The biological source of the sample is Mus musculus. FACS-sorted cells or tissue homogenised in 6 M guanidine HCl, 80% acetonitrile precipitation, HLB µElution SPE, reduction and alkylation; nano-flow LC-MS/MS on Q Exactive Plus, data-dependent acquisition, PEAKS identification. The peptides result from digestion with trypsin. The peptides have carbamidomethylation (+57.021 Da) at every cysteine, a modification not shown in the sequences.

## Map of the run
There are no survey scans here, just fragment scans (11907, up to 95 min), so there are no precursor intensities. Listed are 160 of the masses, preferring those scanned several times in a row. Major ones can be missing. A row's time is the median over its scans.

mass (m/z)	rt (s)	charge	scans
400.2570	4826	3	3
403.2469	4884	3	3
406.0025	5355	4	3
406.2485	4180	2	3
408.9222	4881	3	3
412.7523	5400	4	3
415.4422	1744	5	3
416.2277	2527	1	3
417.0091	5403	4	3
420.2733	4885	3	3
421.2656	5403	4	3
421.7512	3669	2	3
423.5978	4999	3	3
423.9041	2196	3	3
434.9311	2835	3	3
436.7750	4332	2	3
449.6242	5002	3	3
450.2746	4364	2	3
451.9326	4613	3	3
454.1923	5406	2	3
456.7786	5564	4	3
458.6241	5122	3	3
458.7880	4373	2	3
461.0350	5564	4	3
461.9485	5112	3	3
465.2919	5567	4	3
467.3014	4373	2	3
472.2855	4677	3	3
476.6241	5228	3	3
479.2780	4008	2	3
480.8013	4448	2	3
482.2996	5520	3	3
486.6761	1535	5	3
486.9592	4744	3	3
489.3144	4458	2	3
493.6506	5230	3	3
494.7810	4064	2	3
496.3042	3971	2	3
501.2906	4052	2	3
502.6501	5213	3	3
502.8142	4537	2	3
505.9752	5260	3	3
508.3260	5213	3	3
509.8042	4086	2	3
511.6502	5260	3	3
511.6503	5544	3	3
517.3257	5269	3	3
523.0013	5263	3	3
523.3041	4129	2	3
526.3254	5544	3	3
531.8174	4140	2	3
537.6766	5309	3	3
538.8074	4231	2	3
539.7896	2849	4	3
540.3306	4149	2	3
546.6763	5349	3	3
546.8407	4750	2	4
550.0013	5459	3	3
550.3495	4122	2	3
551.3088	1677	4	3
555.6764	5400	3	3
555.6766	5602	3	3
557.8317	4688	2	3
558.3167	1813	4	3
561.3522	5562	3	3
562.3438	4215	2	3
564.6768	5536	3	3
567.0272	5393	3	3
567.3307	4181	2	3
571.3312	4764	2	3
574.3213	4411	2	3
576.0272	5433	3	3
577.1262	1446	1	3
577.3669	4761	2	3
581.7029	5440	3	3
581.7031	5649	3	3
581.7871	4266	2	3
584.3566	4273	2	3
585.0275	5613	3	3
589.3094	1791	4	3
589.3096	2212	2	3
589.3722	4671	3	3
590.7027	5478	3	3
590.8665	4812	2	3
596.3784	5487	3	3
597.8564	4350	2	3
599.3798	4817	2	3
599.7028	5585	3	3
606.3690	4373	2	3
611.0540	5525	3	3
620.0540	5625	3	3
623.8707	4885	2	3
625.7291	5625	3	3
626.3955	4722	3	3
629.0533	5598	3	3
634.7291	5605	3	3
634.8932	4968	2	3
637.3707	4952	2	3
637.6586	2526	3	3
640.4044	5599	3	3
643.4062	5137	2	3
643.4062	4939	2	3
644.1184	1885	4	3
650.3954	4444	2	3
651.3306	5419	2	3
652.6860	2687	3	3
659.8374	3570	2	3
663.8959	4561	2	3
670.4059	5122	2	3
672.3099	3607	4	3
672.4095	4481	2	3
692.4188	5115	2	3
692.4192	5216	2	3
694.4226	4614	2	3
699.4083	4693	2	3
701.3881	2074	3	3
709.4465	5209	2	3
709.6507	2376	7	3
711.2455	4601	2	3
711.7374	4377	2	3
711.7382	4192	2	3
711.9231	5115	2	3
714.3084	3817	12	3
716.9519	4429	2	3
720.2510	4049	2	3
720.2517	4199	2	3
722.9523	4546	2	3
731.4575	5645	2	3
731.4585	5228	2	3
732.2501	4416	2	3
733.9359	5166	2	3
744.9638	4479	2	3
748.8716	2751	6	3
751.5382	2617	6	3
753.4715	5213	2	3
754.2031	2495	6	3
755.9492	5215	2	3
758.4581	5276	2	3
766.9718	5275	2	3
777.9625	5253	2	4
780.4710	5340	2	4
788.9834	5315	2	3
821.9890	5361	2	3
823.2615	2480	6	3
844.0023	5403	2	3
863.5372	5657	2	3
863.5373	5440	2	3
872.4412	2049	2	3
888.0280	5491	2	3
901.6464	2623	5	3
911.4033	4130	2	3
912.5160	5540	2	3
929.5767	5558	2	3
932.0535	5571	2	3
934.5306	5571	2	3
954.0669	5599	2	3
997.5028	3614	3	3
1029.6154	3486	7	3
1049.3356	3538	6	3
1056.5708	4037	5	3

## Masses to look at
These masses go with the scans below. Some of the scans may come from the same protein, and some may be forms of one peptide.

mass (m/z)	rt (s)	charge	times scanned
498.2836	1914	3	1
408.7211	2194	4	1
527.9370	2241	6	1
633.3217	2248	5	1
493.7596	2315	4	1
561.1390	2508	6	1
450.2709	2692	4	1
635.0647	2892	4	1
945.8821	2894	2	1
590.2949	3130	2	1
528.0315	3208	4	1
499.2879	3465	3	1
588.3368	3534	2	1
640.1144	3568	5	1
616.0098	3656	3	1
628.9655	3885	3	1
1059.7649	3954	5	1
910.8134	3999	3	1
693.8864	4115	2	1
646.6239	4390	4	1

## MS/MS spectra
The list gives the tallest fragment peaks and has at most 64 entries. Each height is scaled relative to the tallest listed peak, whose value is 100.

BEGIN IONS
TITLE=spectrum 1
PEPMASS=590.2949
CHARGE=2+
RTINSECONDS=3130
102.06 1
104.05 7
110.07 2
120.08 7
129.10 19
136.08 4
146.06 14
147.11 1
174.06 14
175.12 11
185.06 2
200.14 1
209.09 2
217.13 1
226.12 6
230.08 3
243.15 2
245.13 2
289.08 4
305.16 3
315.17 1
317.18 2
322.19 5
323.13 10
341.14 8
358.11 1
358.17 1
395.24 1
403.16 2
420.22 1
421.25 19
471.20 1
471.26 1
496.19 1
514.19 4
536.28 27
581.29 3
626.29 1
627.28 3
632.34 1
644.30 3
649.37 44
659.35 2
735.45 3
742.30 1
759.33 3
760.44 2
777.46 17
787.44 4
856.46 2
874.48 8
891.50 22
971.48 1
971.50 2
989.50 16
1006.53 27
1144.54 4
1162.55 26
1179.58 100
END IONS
Ions assigned:
y_1 +R 175.12
y_2 +F 322.19
y_3 +V 421.25
y_4 +D 536.28
y_5 +L 649.37
y_6 +K 777.46
y_7 +N 891.50
y_8 +D 1006.53
b_1 +[+42.0106]-M 174.06
b_2 +D 289.08
b_5 +NKL 644.30
b_6 +D 759.33
y_2-NH3 305.16
y_5-NH3 632.34
y_7-NH3 874.48
y_8-NH3 989.50
b_4-NH3 514.19
b_5-H2O 626.29
b_5-NH3 627.28
b_6-NH3 742.30
a_1 146.06
p-H2O++ 581.29
p 1179.58
internal-DN 230.08
internal-NK 243.15
internal-DNK 358.17
internal-DNKL 471.26
imm(M) 104.05
imm(F) 120.08
Assignment: [+42.0106]-MDNKLDVFR (prob. 99%)
From: Sulfotransferase 1 family member D1 (Sult1d1, Q3UZZ6)

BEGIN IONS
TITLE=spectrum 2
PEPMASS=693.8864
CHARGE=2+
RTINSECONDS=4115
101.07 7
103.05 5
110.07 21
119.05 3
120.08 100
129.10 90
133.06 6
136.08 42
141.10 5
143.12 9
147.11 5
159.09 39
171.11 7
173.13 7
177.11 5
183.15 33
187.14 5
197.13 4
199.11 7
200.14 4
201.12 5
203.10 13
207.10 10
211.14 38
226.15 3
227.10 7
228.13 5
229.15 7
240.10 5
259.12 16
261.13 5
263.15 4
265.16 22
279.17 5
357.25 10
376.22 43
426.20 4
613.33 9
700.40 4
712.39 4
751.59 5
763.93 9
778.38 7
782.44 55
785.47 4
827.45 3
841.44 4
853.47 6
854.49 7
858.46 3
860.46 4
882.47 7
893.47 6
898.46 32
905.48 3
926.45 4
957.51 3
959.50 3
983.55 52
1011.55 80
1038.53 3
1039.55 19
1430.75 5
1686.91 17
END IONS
Ions assigned:
y_2 +LF 279.17
y_3 +P 376.22
b_5 613.33
b_6 +V 712.39
b_7 +E 841.44
b_8 +G 898.46
b_9 +I 1011.55
a_9 983.55
imm(F) 120.08
Assignment: RELVDVEGIPLF (prob. 99%)
From: Sulfotransferase 1 family member D1 (Sult1d1, Q3UZZ6)

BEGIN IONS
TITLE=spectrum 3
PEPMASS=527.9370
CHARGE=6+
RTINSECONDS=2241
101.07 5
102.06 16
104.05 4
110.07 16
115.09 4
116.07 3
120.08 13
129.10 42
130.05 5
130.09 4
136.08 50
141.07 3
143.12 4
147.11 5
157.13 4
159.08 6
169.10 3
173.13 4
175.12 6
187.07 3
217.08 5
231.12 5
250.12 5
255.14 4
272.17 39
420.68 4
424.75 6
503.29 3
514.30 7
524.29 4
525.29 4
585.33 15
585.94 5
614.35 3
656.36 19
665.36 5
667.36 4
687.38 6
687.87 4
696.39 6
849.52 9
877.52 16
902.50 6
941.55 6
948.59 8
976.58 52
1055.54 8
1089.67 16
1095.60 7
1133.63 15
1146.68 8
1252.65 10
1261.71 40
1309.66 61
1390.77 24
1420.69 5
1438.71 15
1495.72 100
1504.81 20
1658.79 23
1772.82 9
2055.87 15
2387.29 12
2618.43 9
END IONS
Ions assigned:
y_1 +R 175.12
y_2 +P 272.17
y_4 +LE 514.30
y_5 +A 585.33
y_11 1252.65
y_12 +G 1309.66
y_13 +E 1438.71
y_14 +G 1495.72
y_15 +Y 1658.79
y_16 +N 1772.82
y_25++ 1420.69
b_7 877.52
b_8 +V 976.58
b_9 +I 1089.67
b_10 +G 1146.68
b_11 +D 1261.71
b_12 +E 1390.77
b_13 +N 1504.81
y_2-NH3 255.14
b_12-NH3++ 687.38
a_7 849.52
a_8 948.59
internal-GE-CO 159.08
internal-GE 187.07
imm(E) 102.06
imm(H) 110.07
imm(Y) 136.08
Assignment: KHGIRWVVIGDENYGEGSSREHAALEPR (prob. 99%)
From: Aconitate hydratase, mitochondrial (Aco2, Q99KI0)

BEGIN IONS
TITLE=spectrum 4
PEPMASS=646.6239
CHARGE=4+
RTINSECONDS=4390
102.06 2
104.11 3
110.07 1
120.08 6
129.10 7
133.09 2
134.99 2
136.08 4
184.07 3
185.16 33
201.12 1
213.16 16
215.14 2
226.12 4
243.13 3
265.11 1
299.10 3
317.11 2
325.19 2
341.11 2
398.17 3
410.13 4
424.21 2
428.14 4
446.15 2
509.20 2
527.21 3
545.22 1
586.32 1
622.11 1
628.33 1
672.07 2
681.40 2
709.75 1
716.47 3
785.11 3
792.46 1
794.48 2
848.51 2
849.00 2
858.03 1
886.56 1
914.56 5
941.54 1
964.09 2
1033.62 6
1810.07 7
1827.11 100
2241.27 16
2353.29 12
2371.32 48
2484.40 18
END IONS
Ions assigned:
y_6 716.47
y_8 +AV 886.56
y_16 1827.11
y_19+++ +NSV 709.75
y_21 +ED 2371.32
y_22 +L 2484.40
b_2 +VL 213.16
y_16-NH3 1810.07
y_21-H2O 2353.29
a_2 185.16
internal-TL 215.14
internal-PQ 226.12
internal-LE 243.13
internal-DNS-H2O 299.10
internal-DNS 317.11
internal-VPQ 325.19
internal-EDNS 446.15
imm(E) 102.06
imm(F) 120.08
Assignment: VLEDNSVPQVKDIIFAVKKTLNI (prob. 90%)
From: Pyruvate dehydrogenase E1 component subunit beta, mitochondrial (Pdhb, Q9D051)

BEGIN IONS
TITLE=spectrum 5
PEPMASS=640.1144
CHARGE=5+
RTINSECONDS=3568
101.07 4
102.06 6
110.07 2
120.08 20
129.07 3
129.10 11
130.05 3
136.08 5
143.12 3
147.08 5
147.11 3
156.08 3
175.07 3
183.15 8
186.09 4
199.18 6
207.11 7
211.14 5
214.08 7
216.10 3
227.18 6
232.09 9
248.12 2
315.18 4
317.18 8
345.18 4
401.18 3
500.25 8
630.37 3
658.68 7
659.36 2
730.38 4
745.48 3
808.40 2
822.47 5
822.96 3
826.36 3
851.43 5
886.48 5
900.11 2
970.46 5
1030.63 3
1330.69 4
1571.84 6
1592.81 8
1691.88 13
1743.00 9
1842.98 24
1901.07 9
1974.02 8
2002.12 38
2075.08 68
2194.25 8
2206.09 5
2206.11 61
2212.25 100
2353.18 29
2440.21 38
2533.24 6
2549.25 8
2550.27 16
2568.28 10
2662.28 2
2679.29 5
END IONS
Ions assigned:
y_1 +K 147.11
y_14 1330.69
y_18++ 886.48
y_19 +A 1842.98
y_20 +M 1974.02
y_20+++ 658.68
y_21 +T 2075.08
y_22 +M 2206.11
y_23 +F 2353.18
y_24 +S 2440.21
y_25 +Q 2568.28
b_2 +NA 186.09
b_4 +TN 401.18
b_5 +V 500.25
y_1-H2O 129.10
y_25-H2O 2550.27
y_26-H2O 2679.29
b_8-H2O 826.36
internal-GA 129.07
internal-TN 216.10
imm(Q) 101.07
imm(E) 102.06
imm(F) 120.08
Assignment: NATNVEQSFMTMAAEIKKRMGPGATAGGAEK (prob. 90%)
From: Ras-related protein Rab-1A (Rab1a, P62821)

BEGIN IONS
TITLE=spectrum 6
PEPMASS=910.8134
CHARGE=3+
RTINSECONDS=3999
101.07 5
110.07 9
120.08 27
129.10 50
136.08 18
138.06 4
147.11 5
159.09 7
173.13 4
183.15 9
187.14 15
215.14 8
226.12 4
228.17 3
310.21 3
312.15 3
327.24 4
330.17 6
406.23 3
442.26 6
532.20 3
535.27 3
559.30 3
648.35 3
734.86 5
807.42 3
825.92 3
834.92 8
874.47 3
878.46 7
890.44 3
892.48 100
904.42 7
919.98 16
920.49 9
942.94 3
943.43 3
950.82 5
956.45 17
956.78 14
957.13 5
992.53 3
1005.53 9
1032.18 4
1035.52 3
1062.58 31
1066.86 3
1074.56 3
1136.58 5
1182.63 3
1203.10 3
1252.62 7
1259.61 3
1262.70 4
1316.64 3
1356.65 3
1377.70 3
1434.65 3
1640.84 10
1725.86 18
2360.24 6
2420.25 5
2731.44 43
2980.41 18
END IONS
Ions assigned:
y_1 +K 147.11
y_4 +TSA 406.23
y_5 +E 535.27
y_6 +L 648.35
y_8 +PF 892.48
y_10 +GI 1062.58
y_12 +SL 1262.70
b_2 +KV 228.17
b_3 +V 327.24
b_4 +D 442.26
b_7 +YTT 807.42
b_8 +A 878.46
b_13++ 734.86
b_15++ +SL 834.92
b_16 +G 1725.86
b_17++ +I 919.98
y_1-H2O 129.10
y_8-H2O 874.47
y_21-NH3++ 1136.58
b_3-NH3 310.21
b_10-H2O++ 559.30
b_15-H2O++ 825.92
imm(F) 120.08
imm(Y) 136.08
Assignment: KVVDYTTAKEFADSLGIPFLETSAK (prob. 99%)
From: Ras-related protein Rab-1A (Rab1a, P62821)

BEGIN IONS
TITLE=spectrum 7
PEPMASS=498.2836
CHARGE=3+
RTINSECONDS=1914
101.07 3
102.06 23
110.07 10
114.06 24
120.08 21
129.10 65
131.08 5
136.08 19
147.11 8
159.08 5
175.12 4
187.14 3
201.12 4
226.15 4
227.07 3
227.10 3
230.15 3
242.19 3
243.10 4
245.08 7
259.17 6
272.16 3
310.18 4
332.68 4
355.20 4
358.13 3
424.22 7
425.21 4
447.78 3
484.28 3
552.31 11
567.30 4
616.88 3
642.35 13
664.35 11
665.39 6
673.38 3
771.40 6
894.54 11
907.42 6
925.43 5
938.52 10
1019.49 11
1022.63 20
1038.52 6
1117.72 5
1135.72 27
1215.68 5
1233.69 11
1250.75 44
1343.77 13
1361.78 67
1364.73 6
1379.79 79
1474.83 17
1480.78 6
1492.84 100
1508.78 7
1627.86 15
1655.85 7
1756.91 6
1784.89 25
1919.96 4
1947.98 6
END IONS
Ions assigned:
y_1 +K 147.11
y_2 +Y 310.18
y_3 +N 424.22
y_4 +K 552.31
y_5 +I 665.39
y_7 +TK 894.54
y_7++ 447.78
y_8 +K 1022.63
y_9 +I 1135.72
y_10 +D 1250.75
y_11 +E 1379.79
b_1 +[+42.0106]-A 114.06
b_2 +E 243.10
b_3 +D 358.13
y_1-H2O 129.10
y_9-H2O 1117.72
y_10-H2O++ 616.88
y_11-H2O 1361.78
p 1492.84
internal-ED-H2O 227.07
internal-KT 230.15
internal-IK 242.19
internal-ED 245.08
imm(E) 102.06
imm(Y) 136.08
Assignment: [+42.0106]-AEDIKTKIKNYK (prob. 99%)
From: Cytochrome c oxidase subunit 6B1 (Cox6b1, P56391)

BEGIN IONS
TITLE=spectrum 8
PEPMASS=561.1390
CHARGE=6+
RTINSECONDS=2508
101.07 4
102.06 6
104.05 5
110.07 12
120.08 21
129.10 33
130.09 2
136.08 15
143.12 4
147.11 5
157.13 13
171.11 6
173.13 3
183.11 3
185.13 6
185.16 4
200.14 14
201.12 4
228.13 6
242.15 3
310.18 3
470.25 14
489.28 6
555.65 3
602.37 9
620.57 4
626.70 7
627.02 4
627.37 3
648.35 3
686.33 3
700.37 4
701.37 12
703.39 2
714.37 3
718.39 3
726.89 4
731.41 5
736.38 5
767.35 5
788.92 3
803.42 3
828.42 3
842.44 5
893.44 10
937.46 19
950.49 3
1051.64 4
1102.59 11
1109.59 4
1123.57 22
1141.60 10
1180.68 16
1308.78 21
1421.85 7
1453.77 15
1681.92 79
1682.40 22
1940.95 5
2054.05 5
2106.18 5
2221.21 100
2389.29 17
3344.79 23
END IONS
Ions assigned:
y_1 +K 147.11
y_4 +ERG 489.28
y_5 +I 602.37
y_6 +E 731.41
y_10 1141.60
y_12++ +DD 686.33
y_17 1940.95
y_18 +I 2054.05
b_9 1051.64
b_10 +E 1180.68
b_11 +K 1308.78
b_12 +I 1421.85
b_16+++ 626.70
b_18 +LD 2106.18
b_19 +D 2221.21
b_21 +PA 2389.29
y_1-H2O 129.10
y_1-NH3 130.09
y_6-NH3 714.37
y_7-NH3 842.44
b_19-NH3++ 1102.59
internal-LS-CO 173.13
internal-LS-H2O 183.11
internal-LN-CO 200.14
internal-LS 201.12
internal-LN 228.13
imm(Q) 101.07
imm(E) 102.06
imm(H) 110.07
imm(Y) 136.08
Assignment: RLNRPLTLSEKIVYGHLDDPANQEIERGK (prob. 90%)
From: Aconitate hydratase, mitochondrial (Aco2, Q99KI0)

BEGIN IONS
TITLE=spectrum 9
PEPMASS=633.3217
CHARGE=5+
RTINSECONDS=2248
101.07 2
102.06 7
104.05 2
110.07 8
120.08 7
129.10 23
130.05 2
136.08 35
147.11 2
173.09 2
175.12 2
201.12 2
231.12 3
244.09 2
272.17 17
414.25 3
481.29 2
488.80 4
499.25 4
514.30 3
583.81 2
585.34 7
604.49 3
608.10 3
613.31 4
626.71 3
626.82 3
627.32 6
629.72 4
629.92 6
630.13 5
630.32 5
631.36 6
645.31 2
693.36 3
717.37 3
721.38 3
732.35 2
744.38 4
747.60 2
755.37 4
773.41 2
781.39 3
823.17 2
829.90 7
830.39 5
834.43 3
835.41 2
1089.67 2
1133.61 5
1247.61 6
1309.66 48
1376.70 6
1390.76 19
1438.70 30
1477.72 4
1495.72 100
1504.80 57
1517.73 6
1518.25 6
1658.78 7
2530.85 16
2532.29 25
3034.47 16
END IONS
The same neutral mass as scan 3, in a different charge state and at about the same time. Shared peaks include scan 3's y_1, y_2, y_4, y_5, y_12, y_13, y_14 and y_15.
Ions assigned:
y_1 +R 175.12
y_2 +P 272.17
y_4 +LE 514.30
y_5 +A 585.34
y_11++ 626.82
y_12 +G 1309.66
y_13 +E 1438.70
y_14 +G 1495.72
y_14+++ 499.25
y_15 +Y 1658.78
y_15++ 829.90
y_27 3034.47
y_27++ 1517.73
b_8++ 488.80
b_9 +I 1089.67
b_11++ +GD 631.36
b_12 +E 1390.76
b_13 +N 1504.80
b_14++ +Y 834.43
y_14-H2O 1477.72
b_13-NH3++ 744.38
p-H2O^5 629.72
p-NH3^5 629.92
internal-EN 244.09
imm(E) 102.06
imm(H) 110.07
imm(Y) 136.08
Assignment: KHGIRWVVIGDENYGEGSSREHAALEPR (prob. 99%)
From: Aconitate hydratase, mitochondrial (Aco2, Q99KI0)

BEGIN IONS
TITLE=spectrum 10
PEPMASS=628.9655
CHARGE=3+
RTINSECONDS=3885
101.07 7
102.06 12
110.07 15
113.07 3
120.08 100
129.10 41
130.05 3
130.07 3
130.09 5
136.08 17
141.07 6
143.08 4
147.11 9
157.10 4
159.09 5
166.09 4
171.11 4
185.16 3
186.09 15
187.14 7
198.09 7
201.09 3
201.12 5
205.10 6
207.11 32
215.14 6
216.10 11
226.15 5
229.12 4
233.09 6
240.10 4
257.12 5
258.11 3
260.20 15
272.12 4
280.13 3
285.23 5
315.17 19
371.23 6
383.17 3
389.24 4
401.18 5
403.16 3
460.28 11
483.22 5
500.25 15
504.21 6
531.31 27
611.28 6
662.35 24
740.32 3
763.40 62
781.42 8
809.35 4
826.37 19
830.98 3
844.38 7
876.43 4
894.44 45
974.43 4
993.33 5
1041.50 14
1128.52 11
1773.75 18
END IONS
Against scan 5, this peptide measures about 1311.66 Da lighter. Shared peaks include that scan's b_2, b_4, b_5 and y_1. Moved by the same mass: scan 5's y_19 to 531.31 (y_5 here), y_20 to 662.35 (y_6 here), y_21 to 763.40 (y_7 here), y_22 to 894.44 (y_8 here), y_23 to 1041.50 (y_9 here).
Ions assigned:
y_1 +K 147.11
y_2 +I 260.20
y_3 +E 389.24
y_4 +A 460.28
y_5 +A 531.31
y_6 +M 662.35
y_7 +T 763.40
y_8 +M 894.44
y_9 +F 1041.50
b_2 +NA 186.09
b_4 +TN 401.18
b_5 +V 500.25
b_8 +EQS 844.38
y_1-H2O 129.10
y_1-NH3 130.09
y_3-H2O 371.23
y_8-H2O 876.43
b_4-H2O 383.17
b_5-NH3 483.22
b_6-H2O 611.28
b_7-NH3 740.32
b_8-H2O 826.37
internal-AA 143.08
internal-TN-H2O 198.09
internal-AE 201.09
internal-VE-CO 201.12
internal-MT-CO 205.10
internal-TN 216.10
internal-VE 229.12
internal-MT 233.09
internal-EQ-H2O 240.10
internal-EQ 258.11
internal-AAE 272.12
internal-TNV 315.17
internal-MAAE 403.16
imm(Q) 101.07
imm(E) 102.06
imm(F) 120.08
Assignment: NATNVEQSFMTMAAEIK (prob. 99%)
From: Ras-related protein Rab-1A (Rab1a, P62821)

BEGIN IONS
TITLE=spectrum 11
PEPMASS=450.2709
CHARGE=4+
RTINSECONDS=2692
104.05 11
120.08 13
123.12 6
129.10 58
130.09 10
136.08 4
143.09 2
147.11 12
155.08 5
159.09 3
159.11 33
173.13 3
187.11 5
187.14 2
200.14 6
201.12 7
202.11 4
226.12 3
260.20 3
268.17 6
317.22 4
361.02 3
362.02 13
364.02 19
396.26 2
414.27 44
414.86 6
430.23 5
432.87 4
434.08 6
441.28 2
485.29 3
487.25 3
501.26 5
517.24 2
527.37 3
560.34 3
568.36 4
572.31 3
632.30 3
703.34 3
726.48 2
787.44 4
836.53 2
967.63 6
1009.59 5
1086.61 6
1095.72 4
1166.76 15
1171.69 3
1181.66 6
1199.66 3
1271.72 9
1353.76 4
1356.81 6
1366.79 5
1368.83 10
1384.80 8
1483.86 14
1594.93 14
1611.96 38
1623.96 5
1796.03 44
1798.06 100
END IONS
Ions assigned:
y_1 +K 147.11
y_2 +L 260.20
y_3 +G 317.22
y_3++ 159.11
y_4 +P 414.27
y_7 +AKI 726.48
y_9 +IQ 967.63
y_10 +K 1095.72
y_11 +A 1166.76
y_13 +AM 1368.83
y_14 +D 1483.86
y_15 +K 1611.96
b_2 +SV 187.11
b_4 +KD 430.23
b_5 +A 501.26
b_6 +M 632.30
b_7 +A 703.34
b_11++ 572.31
b_12 +K 1271.72
b_13 +I 1384.80
y_1-H2O 129.10
y_1-NH3 130.09
y_4-H2O 396.26
y_15-NH3 1594.93
b_13-H2O 1366.79
a_13 1356.81
p 1798.06
internal-PG 155.08
internal-AK 200.14
internal-IPG 268.17
internal-AKIQ 441.28
imm(M) 104.05
Assignment: SVKDAMAKIQAKIPGLK (prob. 99%)
From: Reticulon-4 (Rtn4, Q99P72)

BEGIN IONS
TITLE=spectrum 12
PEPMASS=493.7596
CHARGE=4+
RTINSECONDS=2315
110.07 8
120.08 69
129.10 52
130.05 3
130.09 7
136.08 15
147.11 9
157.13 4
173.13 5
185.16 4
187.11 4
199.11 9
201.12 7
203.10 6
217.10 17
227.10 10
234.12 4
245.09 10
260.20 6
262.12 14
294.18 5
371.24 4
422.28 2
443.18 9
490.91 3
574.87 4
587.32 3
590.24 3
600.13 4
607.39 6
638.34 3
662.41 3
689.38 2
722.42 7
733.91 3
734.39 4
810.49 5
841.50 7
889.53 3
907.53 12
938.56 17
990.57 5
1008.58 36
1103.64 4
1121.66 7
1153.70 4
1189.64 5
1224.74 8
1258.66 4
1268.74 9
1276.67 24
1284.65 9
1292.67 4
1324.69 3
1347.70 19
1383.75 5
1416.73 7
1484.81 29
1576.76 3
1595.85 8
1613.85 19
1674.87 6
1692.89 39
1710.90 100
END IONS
Ions assigned:
y_1 +K 147.11
y_2 +F 294.18
y_3 +K 422.28
y_5 +GK 607.39
y_6 +D 722.42
y_8 +GK 907.53
y_9 +T 1008.58
y_10 +L 1121.66
y_11 +F 1268.74
y_12 +D 1383.75
y_13 +T 1484.81
y_14 +E 1613.85
y_15 +P 1710.90
b_2 +FN 262.12
y_1-H2O 129.10
y_1-NH3 130.09
y_8-H2O 889.53
y_9-H2O 990.57
y_13-H2O++ 733.91
y_13-NH3++ 734.39
y_14-H2O 1595.85
y_15-H2O 1692.89
b_2-NH3 245.09
a_2 234.12
internal-PE-CO 199.11
internal-PE 227.10
internal-PETD 443.18
imm(F) 120.08
Assignment: FNPETDFLTGKDGKKFK (prob. 99%)
From: Aconitate hydratase, mitochondrial (Aco2, Q99KI0)

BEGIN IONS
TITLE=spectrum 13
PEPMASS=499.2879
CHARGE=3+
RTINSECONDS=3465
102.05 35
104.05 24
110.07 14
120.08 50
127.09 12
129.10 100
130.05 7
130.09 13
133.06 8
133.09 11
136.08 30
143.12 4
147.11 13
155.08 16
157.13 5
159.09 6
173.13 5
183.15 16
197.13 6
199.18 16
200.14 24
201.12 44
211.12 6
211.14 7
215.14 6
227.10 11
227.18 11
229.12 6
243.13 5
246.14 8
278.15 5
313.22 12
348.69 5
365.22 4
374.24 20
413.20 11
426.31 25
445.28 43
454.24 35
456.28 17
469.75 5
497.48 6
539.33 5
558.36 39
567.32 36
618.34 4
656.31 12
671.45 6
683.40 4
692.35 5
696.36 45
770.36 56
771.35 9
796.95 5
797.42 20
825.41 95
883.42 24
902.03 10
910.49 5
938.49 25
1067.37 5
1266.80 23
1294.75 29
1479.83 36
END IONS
Ions assigned:
y_1 +N 133.06
y_2 +L 246.14
y_3 +K 374.24
y_4 +A 445.28
y_5 +L 558.36
y_6 +L 671.45
b_4 454.24
b_5 +L 567.32
b_6 +E 696.36
b_6++ 348.69
b_7 +E 825.41
b_7++ 413.20
b_8 +L 938.49
b_8++ 469.75
y_2-NH3 229.12
b_2-NH3 211.12
a_5 539.33
a_8 910.49
internal-LAK 313.22
internal-LLAK 426.31
imm(E) 102.05
Assignment: ARPELEELLAKLN (prob. 99%)
From: Large ribosomal subunit protein mL48 (Mrpl48, Q8JZS9)

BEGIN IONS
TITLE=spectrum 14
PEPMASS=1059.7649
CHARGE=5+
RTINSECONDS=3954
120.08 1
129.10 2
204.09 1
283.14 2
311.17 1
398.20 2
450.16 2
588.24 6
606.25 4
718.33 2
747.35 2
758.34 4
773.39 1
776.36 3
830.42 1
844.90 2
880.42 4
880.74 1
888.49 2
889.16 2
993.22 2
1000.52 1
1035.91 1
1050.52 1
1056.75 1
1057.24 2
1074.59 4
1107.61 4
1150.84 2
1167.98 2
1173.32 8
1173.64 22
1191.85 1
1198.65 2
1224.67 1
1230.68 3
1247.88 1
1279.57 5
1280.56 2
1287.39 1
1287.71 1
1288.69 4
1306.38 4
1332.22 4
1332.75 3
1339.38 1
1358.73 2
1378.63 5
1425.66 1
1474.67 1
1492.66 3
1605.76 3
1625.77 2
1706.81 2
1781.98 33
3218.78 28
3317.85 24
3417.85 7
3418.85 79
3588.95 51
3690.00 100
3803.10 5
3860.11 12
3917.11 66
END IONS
Ions assigned: -
Assignment: no confident match

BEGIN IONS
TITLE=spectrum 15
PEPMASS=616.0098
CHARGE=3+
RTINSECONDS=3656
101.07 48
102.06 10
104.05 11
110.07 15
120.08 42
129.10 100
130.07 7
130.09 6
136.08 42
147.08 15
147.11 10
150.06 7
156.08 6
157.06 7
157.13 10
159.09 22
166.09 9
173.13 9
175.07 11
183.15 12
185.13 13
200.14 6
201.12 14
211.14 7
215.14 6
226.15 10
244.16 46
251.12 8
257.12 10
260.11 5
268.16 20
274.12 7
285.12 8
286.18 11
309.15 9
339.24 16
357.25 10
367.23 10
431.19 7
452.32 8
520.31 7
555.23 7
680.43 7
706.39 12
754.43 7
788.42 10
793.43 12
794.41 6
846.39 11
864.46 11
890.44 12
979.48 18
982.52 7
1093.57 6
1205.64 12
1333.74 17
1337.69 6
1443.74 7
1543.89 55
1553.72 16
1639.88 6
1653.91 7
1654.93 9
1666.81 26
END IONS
Ions assigned:
y_1 +K 147.11
y_2 +P 244.16
y_3 +L 357.25
y_4 +Y 520.31
y_5 +W 706.39
y_6 +S 793.43
y_7 +A 864.46
y_8 +D 979.48
y_10 +LL 1205.64
y_11 +K 1333.74
y_13 +PL 1543.89
b_2 +SS 175.07
y_1-H2O 129.10
y_1-NH3 130.09
y_2-H2O 226.15
y_3-H2O 339.24
y_14-NH3 1654.93
b_2-H2O 157.06
b_3-H2O 285.12
a_2 147.08
internal-PLKL 452.32
imm(Q) 101.07
imm(Y) 136.08
imm(W) 159.09
Assignment: SSQPLKLLDASWYLPK (prob. 99%)
From: 3-mercaptopyruvate sulfurtransferase (Mpst, Q99J99)

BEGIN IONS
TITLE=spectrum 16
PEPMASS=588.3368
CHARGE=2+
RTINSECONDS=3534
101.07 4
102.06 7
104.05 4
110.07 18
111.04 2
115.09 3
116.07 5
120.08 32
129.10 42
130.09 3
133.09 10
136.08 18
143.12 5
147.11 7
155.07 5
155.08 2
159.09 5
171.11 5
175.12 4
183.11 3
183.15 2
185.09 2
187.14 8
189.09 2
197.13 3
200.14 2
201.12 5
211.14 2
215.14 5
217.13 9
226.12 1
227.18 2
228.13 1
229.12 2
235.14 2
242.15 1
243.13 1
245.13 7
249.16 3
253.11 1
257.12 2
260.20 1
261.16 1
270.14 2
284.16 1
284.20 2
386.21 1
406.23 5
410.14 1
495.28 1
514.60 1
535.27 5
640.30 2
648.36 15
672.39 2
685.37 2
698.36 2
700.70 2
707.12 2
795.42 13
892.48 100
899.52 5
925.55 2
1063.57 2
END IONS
Relative to scan 6, the neutral mass is about 1554.76 Da lighter. Recurring here: scan 6's y_1, y_4, y_5, y_6 and y_8.
Ions assigned:
y_1 +K 147.11
y_4 +TSA 406.23
y_5 +E 535.27
y_6 +L 648.36
y_7 +F 795.42
y_8 +P 892.48
b_2 +LG 171.11
b_3 +I 284.20
y_1-H2O 129.10
y_1-NH3 130.09
y_2-H2O 200.14
y_2-NH3 201.12
a_2 143.12
internal-IP-CO 183.15
internal-TS 189.09
internal-IP 211.14
internal-LE-CO 215.14
internal-PF-CO 217.13
internal-LE 243.13
internal-PF 245.13
internal-FL 261.16
imm(E) 102.06
imm(F) 120.08
Assignment: LGIPFLETSAK (prob. 99%)
From: Ras-related protein Rab-1A (Rab1a, P62821)

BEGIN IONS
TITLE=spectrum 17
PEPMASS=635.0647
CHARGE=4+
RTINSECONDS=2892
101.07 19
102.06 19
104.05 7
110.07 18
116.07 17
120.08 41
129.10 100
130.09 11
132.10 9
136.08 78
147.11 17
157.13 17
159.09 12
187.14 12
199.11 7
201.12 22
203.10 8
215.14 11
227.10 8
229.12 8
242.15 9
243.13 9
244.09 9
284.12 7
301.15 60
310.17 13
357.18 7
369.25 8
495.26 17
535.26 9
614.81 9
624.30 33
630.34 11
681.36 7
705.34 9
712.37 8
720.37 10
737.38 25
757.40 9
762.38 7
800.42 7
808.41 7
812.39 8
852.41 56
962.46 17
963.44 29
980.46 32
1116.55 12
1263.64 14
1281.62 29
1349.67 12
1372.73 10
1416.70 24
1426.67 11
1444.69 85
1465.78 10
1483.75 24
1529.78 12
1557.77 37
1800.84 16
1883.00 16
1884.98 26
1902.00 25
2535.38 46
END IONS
Ions assigned:
y_1 +K 147.11
y_2 +Y 310.17
y_4 +NA 495.26
y_5 +E 624.30
y_6 +I 737.38
y_7 +D 852.41
y_8 +Q 980.46
b_3 +KGD 301.15
b_5 +PH 535.26
b_12 1281.62
b_13 +Y 1444.69
b_14 +L 1557.77
b_16 +QD 1800.84
y_1-H2O 129.10
y_1-NH3 130.09
y_6-NH3 720.37
y_8-H2O 962.46
y_8-NH3 963.44
b_3-NH3 284.12
b_13-H2O 1426.67
a_14 1529.78
internal-VT 201.12
internal-IE-CO 215.14
internal-DI 229.12
internal-LQ 242.15
internal-IE 243.13
internal-QD 244.09
internal-LQD 357.18
imm(E) 102.06
imm(M) 104.05
imm(H) 110.07
imm(Y) 136.08
Assignment: KGDPHEMKVTSAYLQDIENAYK (prob. 99%)
From: NADH dehydrogenase [ubiquinone] 1 alpha subcomplex subunit 10, mitochondrial (Ndufa10, Q99LC3)

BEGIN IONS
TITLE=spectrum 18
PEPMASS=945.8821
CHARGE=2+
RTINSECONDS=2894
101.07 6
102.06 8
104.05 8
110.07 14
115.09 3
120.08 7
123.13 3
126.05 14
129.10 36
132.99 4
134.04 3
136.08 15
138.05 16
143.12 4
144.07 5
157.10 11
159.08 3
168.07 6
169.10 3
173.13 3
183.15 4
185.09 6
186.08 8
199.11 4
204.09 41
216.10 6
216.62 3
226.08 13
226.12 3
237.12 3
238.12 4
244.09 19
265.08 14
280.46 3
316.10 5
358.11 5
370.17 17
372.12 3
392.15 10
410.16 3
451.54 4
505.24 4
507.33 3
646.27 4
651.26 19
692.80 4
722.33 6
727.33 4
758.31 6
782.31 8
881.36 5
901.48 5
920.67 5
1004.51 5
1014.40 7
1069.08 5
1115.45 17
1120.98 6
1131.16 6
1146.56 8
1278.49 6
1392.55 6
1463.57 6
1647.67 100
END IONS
Ions assigned:
y_1 +D 134.04
y_2 +M 265.08
y_5 +KEE 651.26
y_6 +M 782.31
y_8 +TM 1014.40
y_9 +T 1115.45
y_10 +Y 1278.49
y_11 +N 1392.55
y_12 +A 1463.57
y_14 +PS 1647.67
y_15++ +N 881.36
b_2 +EN 244.09
b_2-H2O 226.08
b_4-H2O 410.16
b_7-H2O 758.31
a_1 102.06
a_2 216.10
internal-PS-CO 157.10
internal-SA 159.08
internal-PS 185.09
internal-NPSA 370.17
imm(M) 104.05
imm(Y) 136.08
Assignment: ENPSANYTTMMKEEMD (prob. 99%)
From: Sulfotransferase 1 family member D1 (Sult1d1, Q3UZZ6)

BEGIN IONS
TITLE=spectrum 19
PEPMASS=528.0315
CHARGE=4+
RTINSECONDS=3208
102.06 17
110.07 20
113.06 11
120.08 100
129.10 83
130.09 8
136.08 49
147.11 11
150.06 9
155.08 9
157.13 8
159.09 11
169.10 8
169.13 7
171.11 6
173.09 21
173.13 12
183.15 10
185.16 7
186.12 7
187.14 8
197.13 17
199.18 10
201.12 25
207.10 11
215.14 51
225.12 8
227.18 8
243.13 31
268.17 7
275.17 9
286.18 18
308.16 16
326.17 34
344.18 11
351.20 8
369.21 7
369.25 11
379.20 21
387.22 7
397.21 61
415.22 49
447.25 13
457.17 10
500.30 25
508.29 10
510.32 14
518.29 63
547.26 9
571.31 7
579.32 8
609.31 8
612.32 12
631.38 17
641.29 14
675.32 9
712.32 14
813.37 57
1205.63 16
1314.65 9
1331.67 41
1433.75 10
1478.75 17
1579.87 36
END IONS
Ions assigned:
y_1 +K 147.11
y_3 +GA 275.17
y_5 +TA 447.25
y_6 +A 518.29
y_7 +L 631.38
b_10++ 609.31
b_11 +N 1331.67
b_12 +F 1478.75
b_16+++ 612.32
y_1-H2O 129.10
y_1-NH3 130.09
y_2-NH3 201.12
b_11-NH3 1314.65
internal-LAT-H2O 268.17
internal-LAT 286.18
imm(E) 102.06
imm(F) 120.08
imm(Y) 136.08
Assignment: RAKDINQEVYNFLATAGAK (prob. 90%)
From: Aconitate hydratase, mitochondrial (Aco2, Q99KI0)

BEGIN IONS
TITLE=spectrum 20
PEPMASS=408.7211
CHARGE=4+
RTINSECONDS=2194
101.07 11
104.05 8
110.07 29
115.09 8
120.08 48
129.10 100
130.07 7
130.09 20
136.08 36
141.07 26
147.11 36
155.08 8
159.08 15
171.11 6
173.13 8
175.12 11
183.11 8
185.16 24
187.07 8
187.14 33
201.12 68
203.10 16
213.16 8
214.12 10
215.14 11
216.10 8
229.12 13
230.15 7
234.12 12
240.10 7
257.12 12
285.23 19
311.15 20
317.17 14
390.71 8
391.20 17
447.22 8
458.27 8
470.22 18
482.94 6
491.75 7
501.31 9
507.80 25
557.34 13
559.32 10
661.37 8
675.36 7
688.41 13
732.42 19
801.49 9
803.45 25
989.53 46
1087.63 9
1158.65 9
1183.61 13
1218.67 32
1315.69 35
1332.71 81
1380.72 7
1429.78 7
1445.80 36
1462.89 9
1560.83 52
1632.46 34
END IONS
Ions assigned:
y_1 +K 147.11
y_5 661.37
y_6 +A 732.42
y_7 +A 803.45
y_8 +W 989.53
y_9++ +K 559.32
y_10 +T 1218.67
y_11 +N 1332.71
y_12 +I 1445.80
y_13 +D 1560.83
b_2 +AD 187.07
y_1-H2O 129.10
y_1-NH3 130.09
y_2-NH3 201.12
y_11-NH3 1315.69
a_2 159.08
Assignment: ADINTKWAATRWAK (prob. 99%)
From: Large ribosomal subunit protein eL14 (Rpl14, Q9CR57)

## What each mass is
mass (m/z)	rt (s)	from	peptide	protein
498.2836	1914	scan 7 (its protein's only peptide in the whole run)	[+42.0106]-AEDIKTKIKNYK	Cox6b1 (rests on one peptide)
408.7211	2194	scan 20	ADINTKWAATRWAK	Rpl14
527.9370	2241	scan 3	KHGIRWVVIGDENYGEGSSREHAALEPR	Aco2
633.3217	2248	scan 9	KHGIRWVVIGDENYGEGSSREHAALEPR	Aco2
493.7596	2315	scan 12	FNPETDFLTGKDGKKFK	Aco2
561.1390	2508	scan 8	RLNRPLTLSEKIVYGHLDDPANQEIERGK	Aco2
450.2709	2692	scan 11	SVKDAMAKIQAKIPGLK	Rtn4
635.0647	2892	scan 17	KGDPHEMKVTSAYLQDIENAYK	Ndufa10
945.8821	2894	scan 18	ENPSANYTTMMKEEMD	Sult1d1
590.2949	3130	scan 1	[+42.0106]-MDNKLDVFR	Sult1d1
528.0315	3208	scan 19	RAKDINQEVYNFLATAGAK	Aco2
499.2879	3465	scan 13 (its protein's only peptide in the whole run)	ARPELEELLAKLN	Mrpl48 (rests on one peptide)
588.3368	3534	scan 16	LGIPFLETSAK	Rab1a
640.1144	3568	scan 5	NATNVEQSFMTMAAEIKKRMGPGATAGGAEK	Rab1a
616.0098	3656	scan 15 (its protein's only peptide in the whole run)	SSQPLKLLDASWYLPK	Mpst (rests on one peptide)
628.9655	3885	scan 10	NATNVEQSFMTMAAEIK	Rab1a
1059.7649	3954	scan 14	unassigned	-
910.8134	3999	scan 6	KVVDYTTAKEFADSLGIPFLETSAK	Rab1a
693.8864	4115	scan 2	RELVDVEGIPLF	Sult1d1
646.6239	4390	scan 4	VLEDNSVPQVKDIIFAVKKTLNI	Pdhb

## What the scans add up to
- Scans 1, 2 and 18: 3 peptides of Sulfotransferase 1 family member D1 (Sult1d1, Q3UZZ6). These scans cover residues 1-21 and 234-249 of its 295 residues.
- Scans 3, 8, 9, 12 and 19: 4 peptides of Aconitate hydratase, mitochondrial (Aco2, Q99KI0). These scans cover residues 58-86, 142-160, 507-523 and 652-679 of its 780 residues.
- Scans 5, 6, 10 and 16: 4 peptides of Ras-related protein Rab-1A (Rab1a, P62821). These scans cover residues 132-187 of its 205 residues.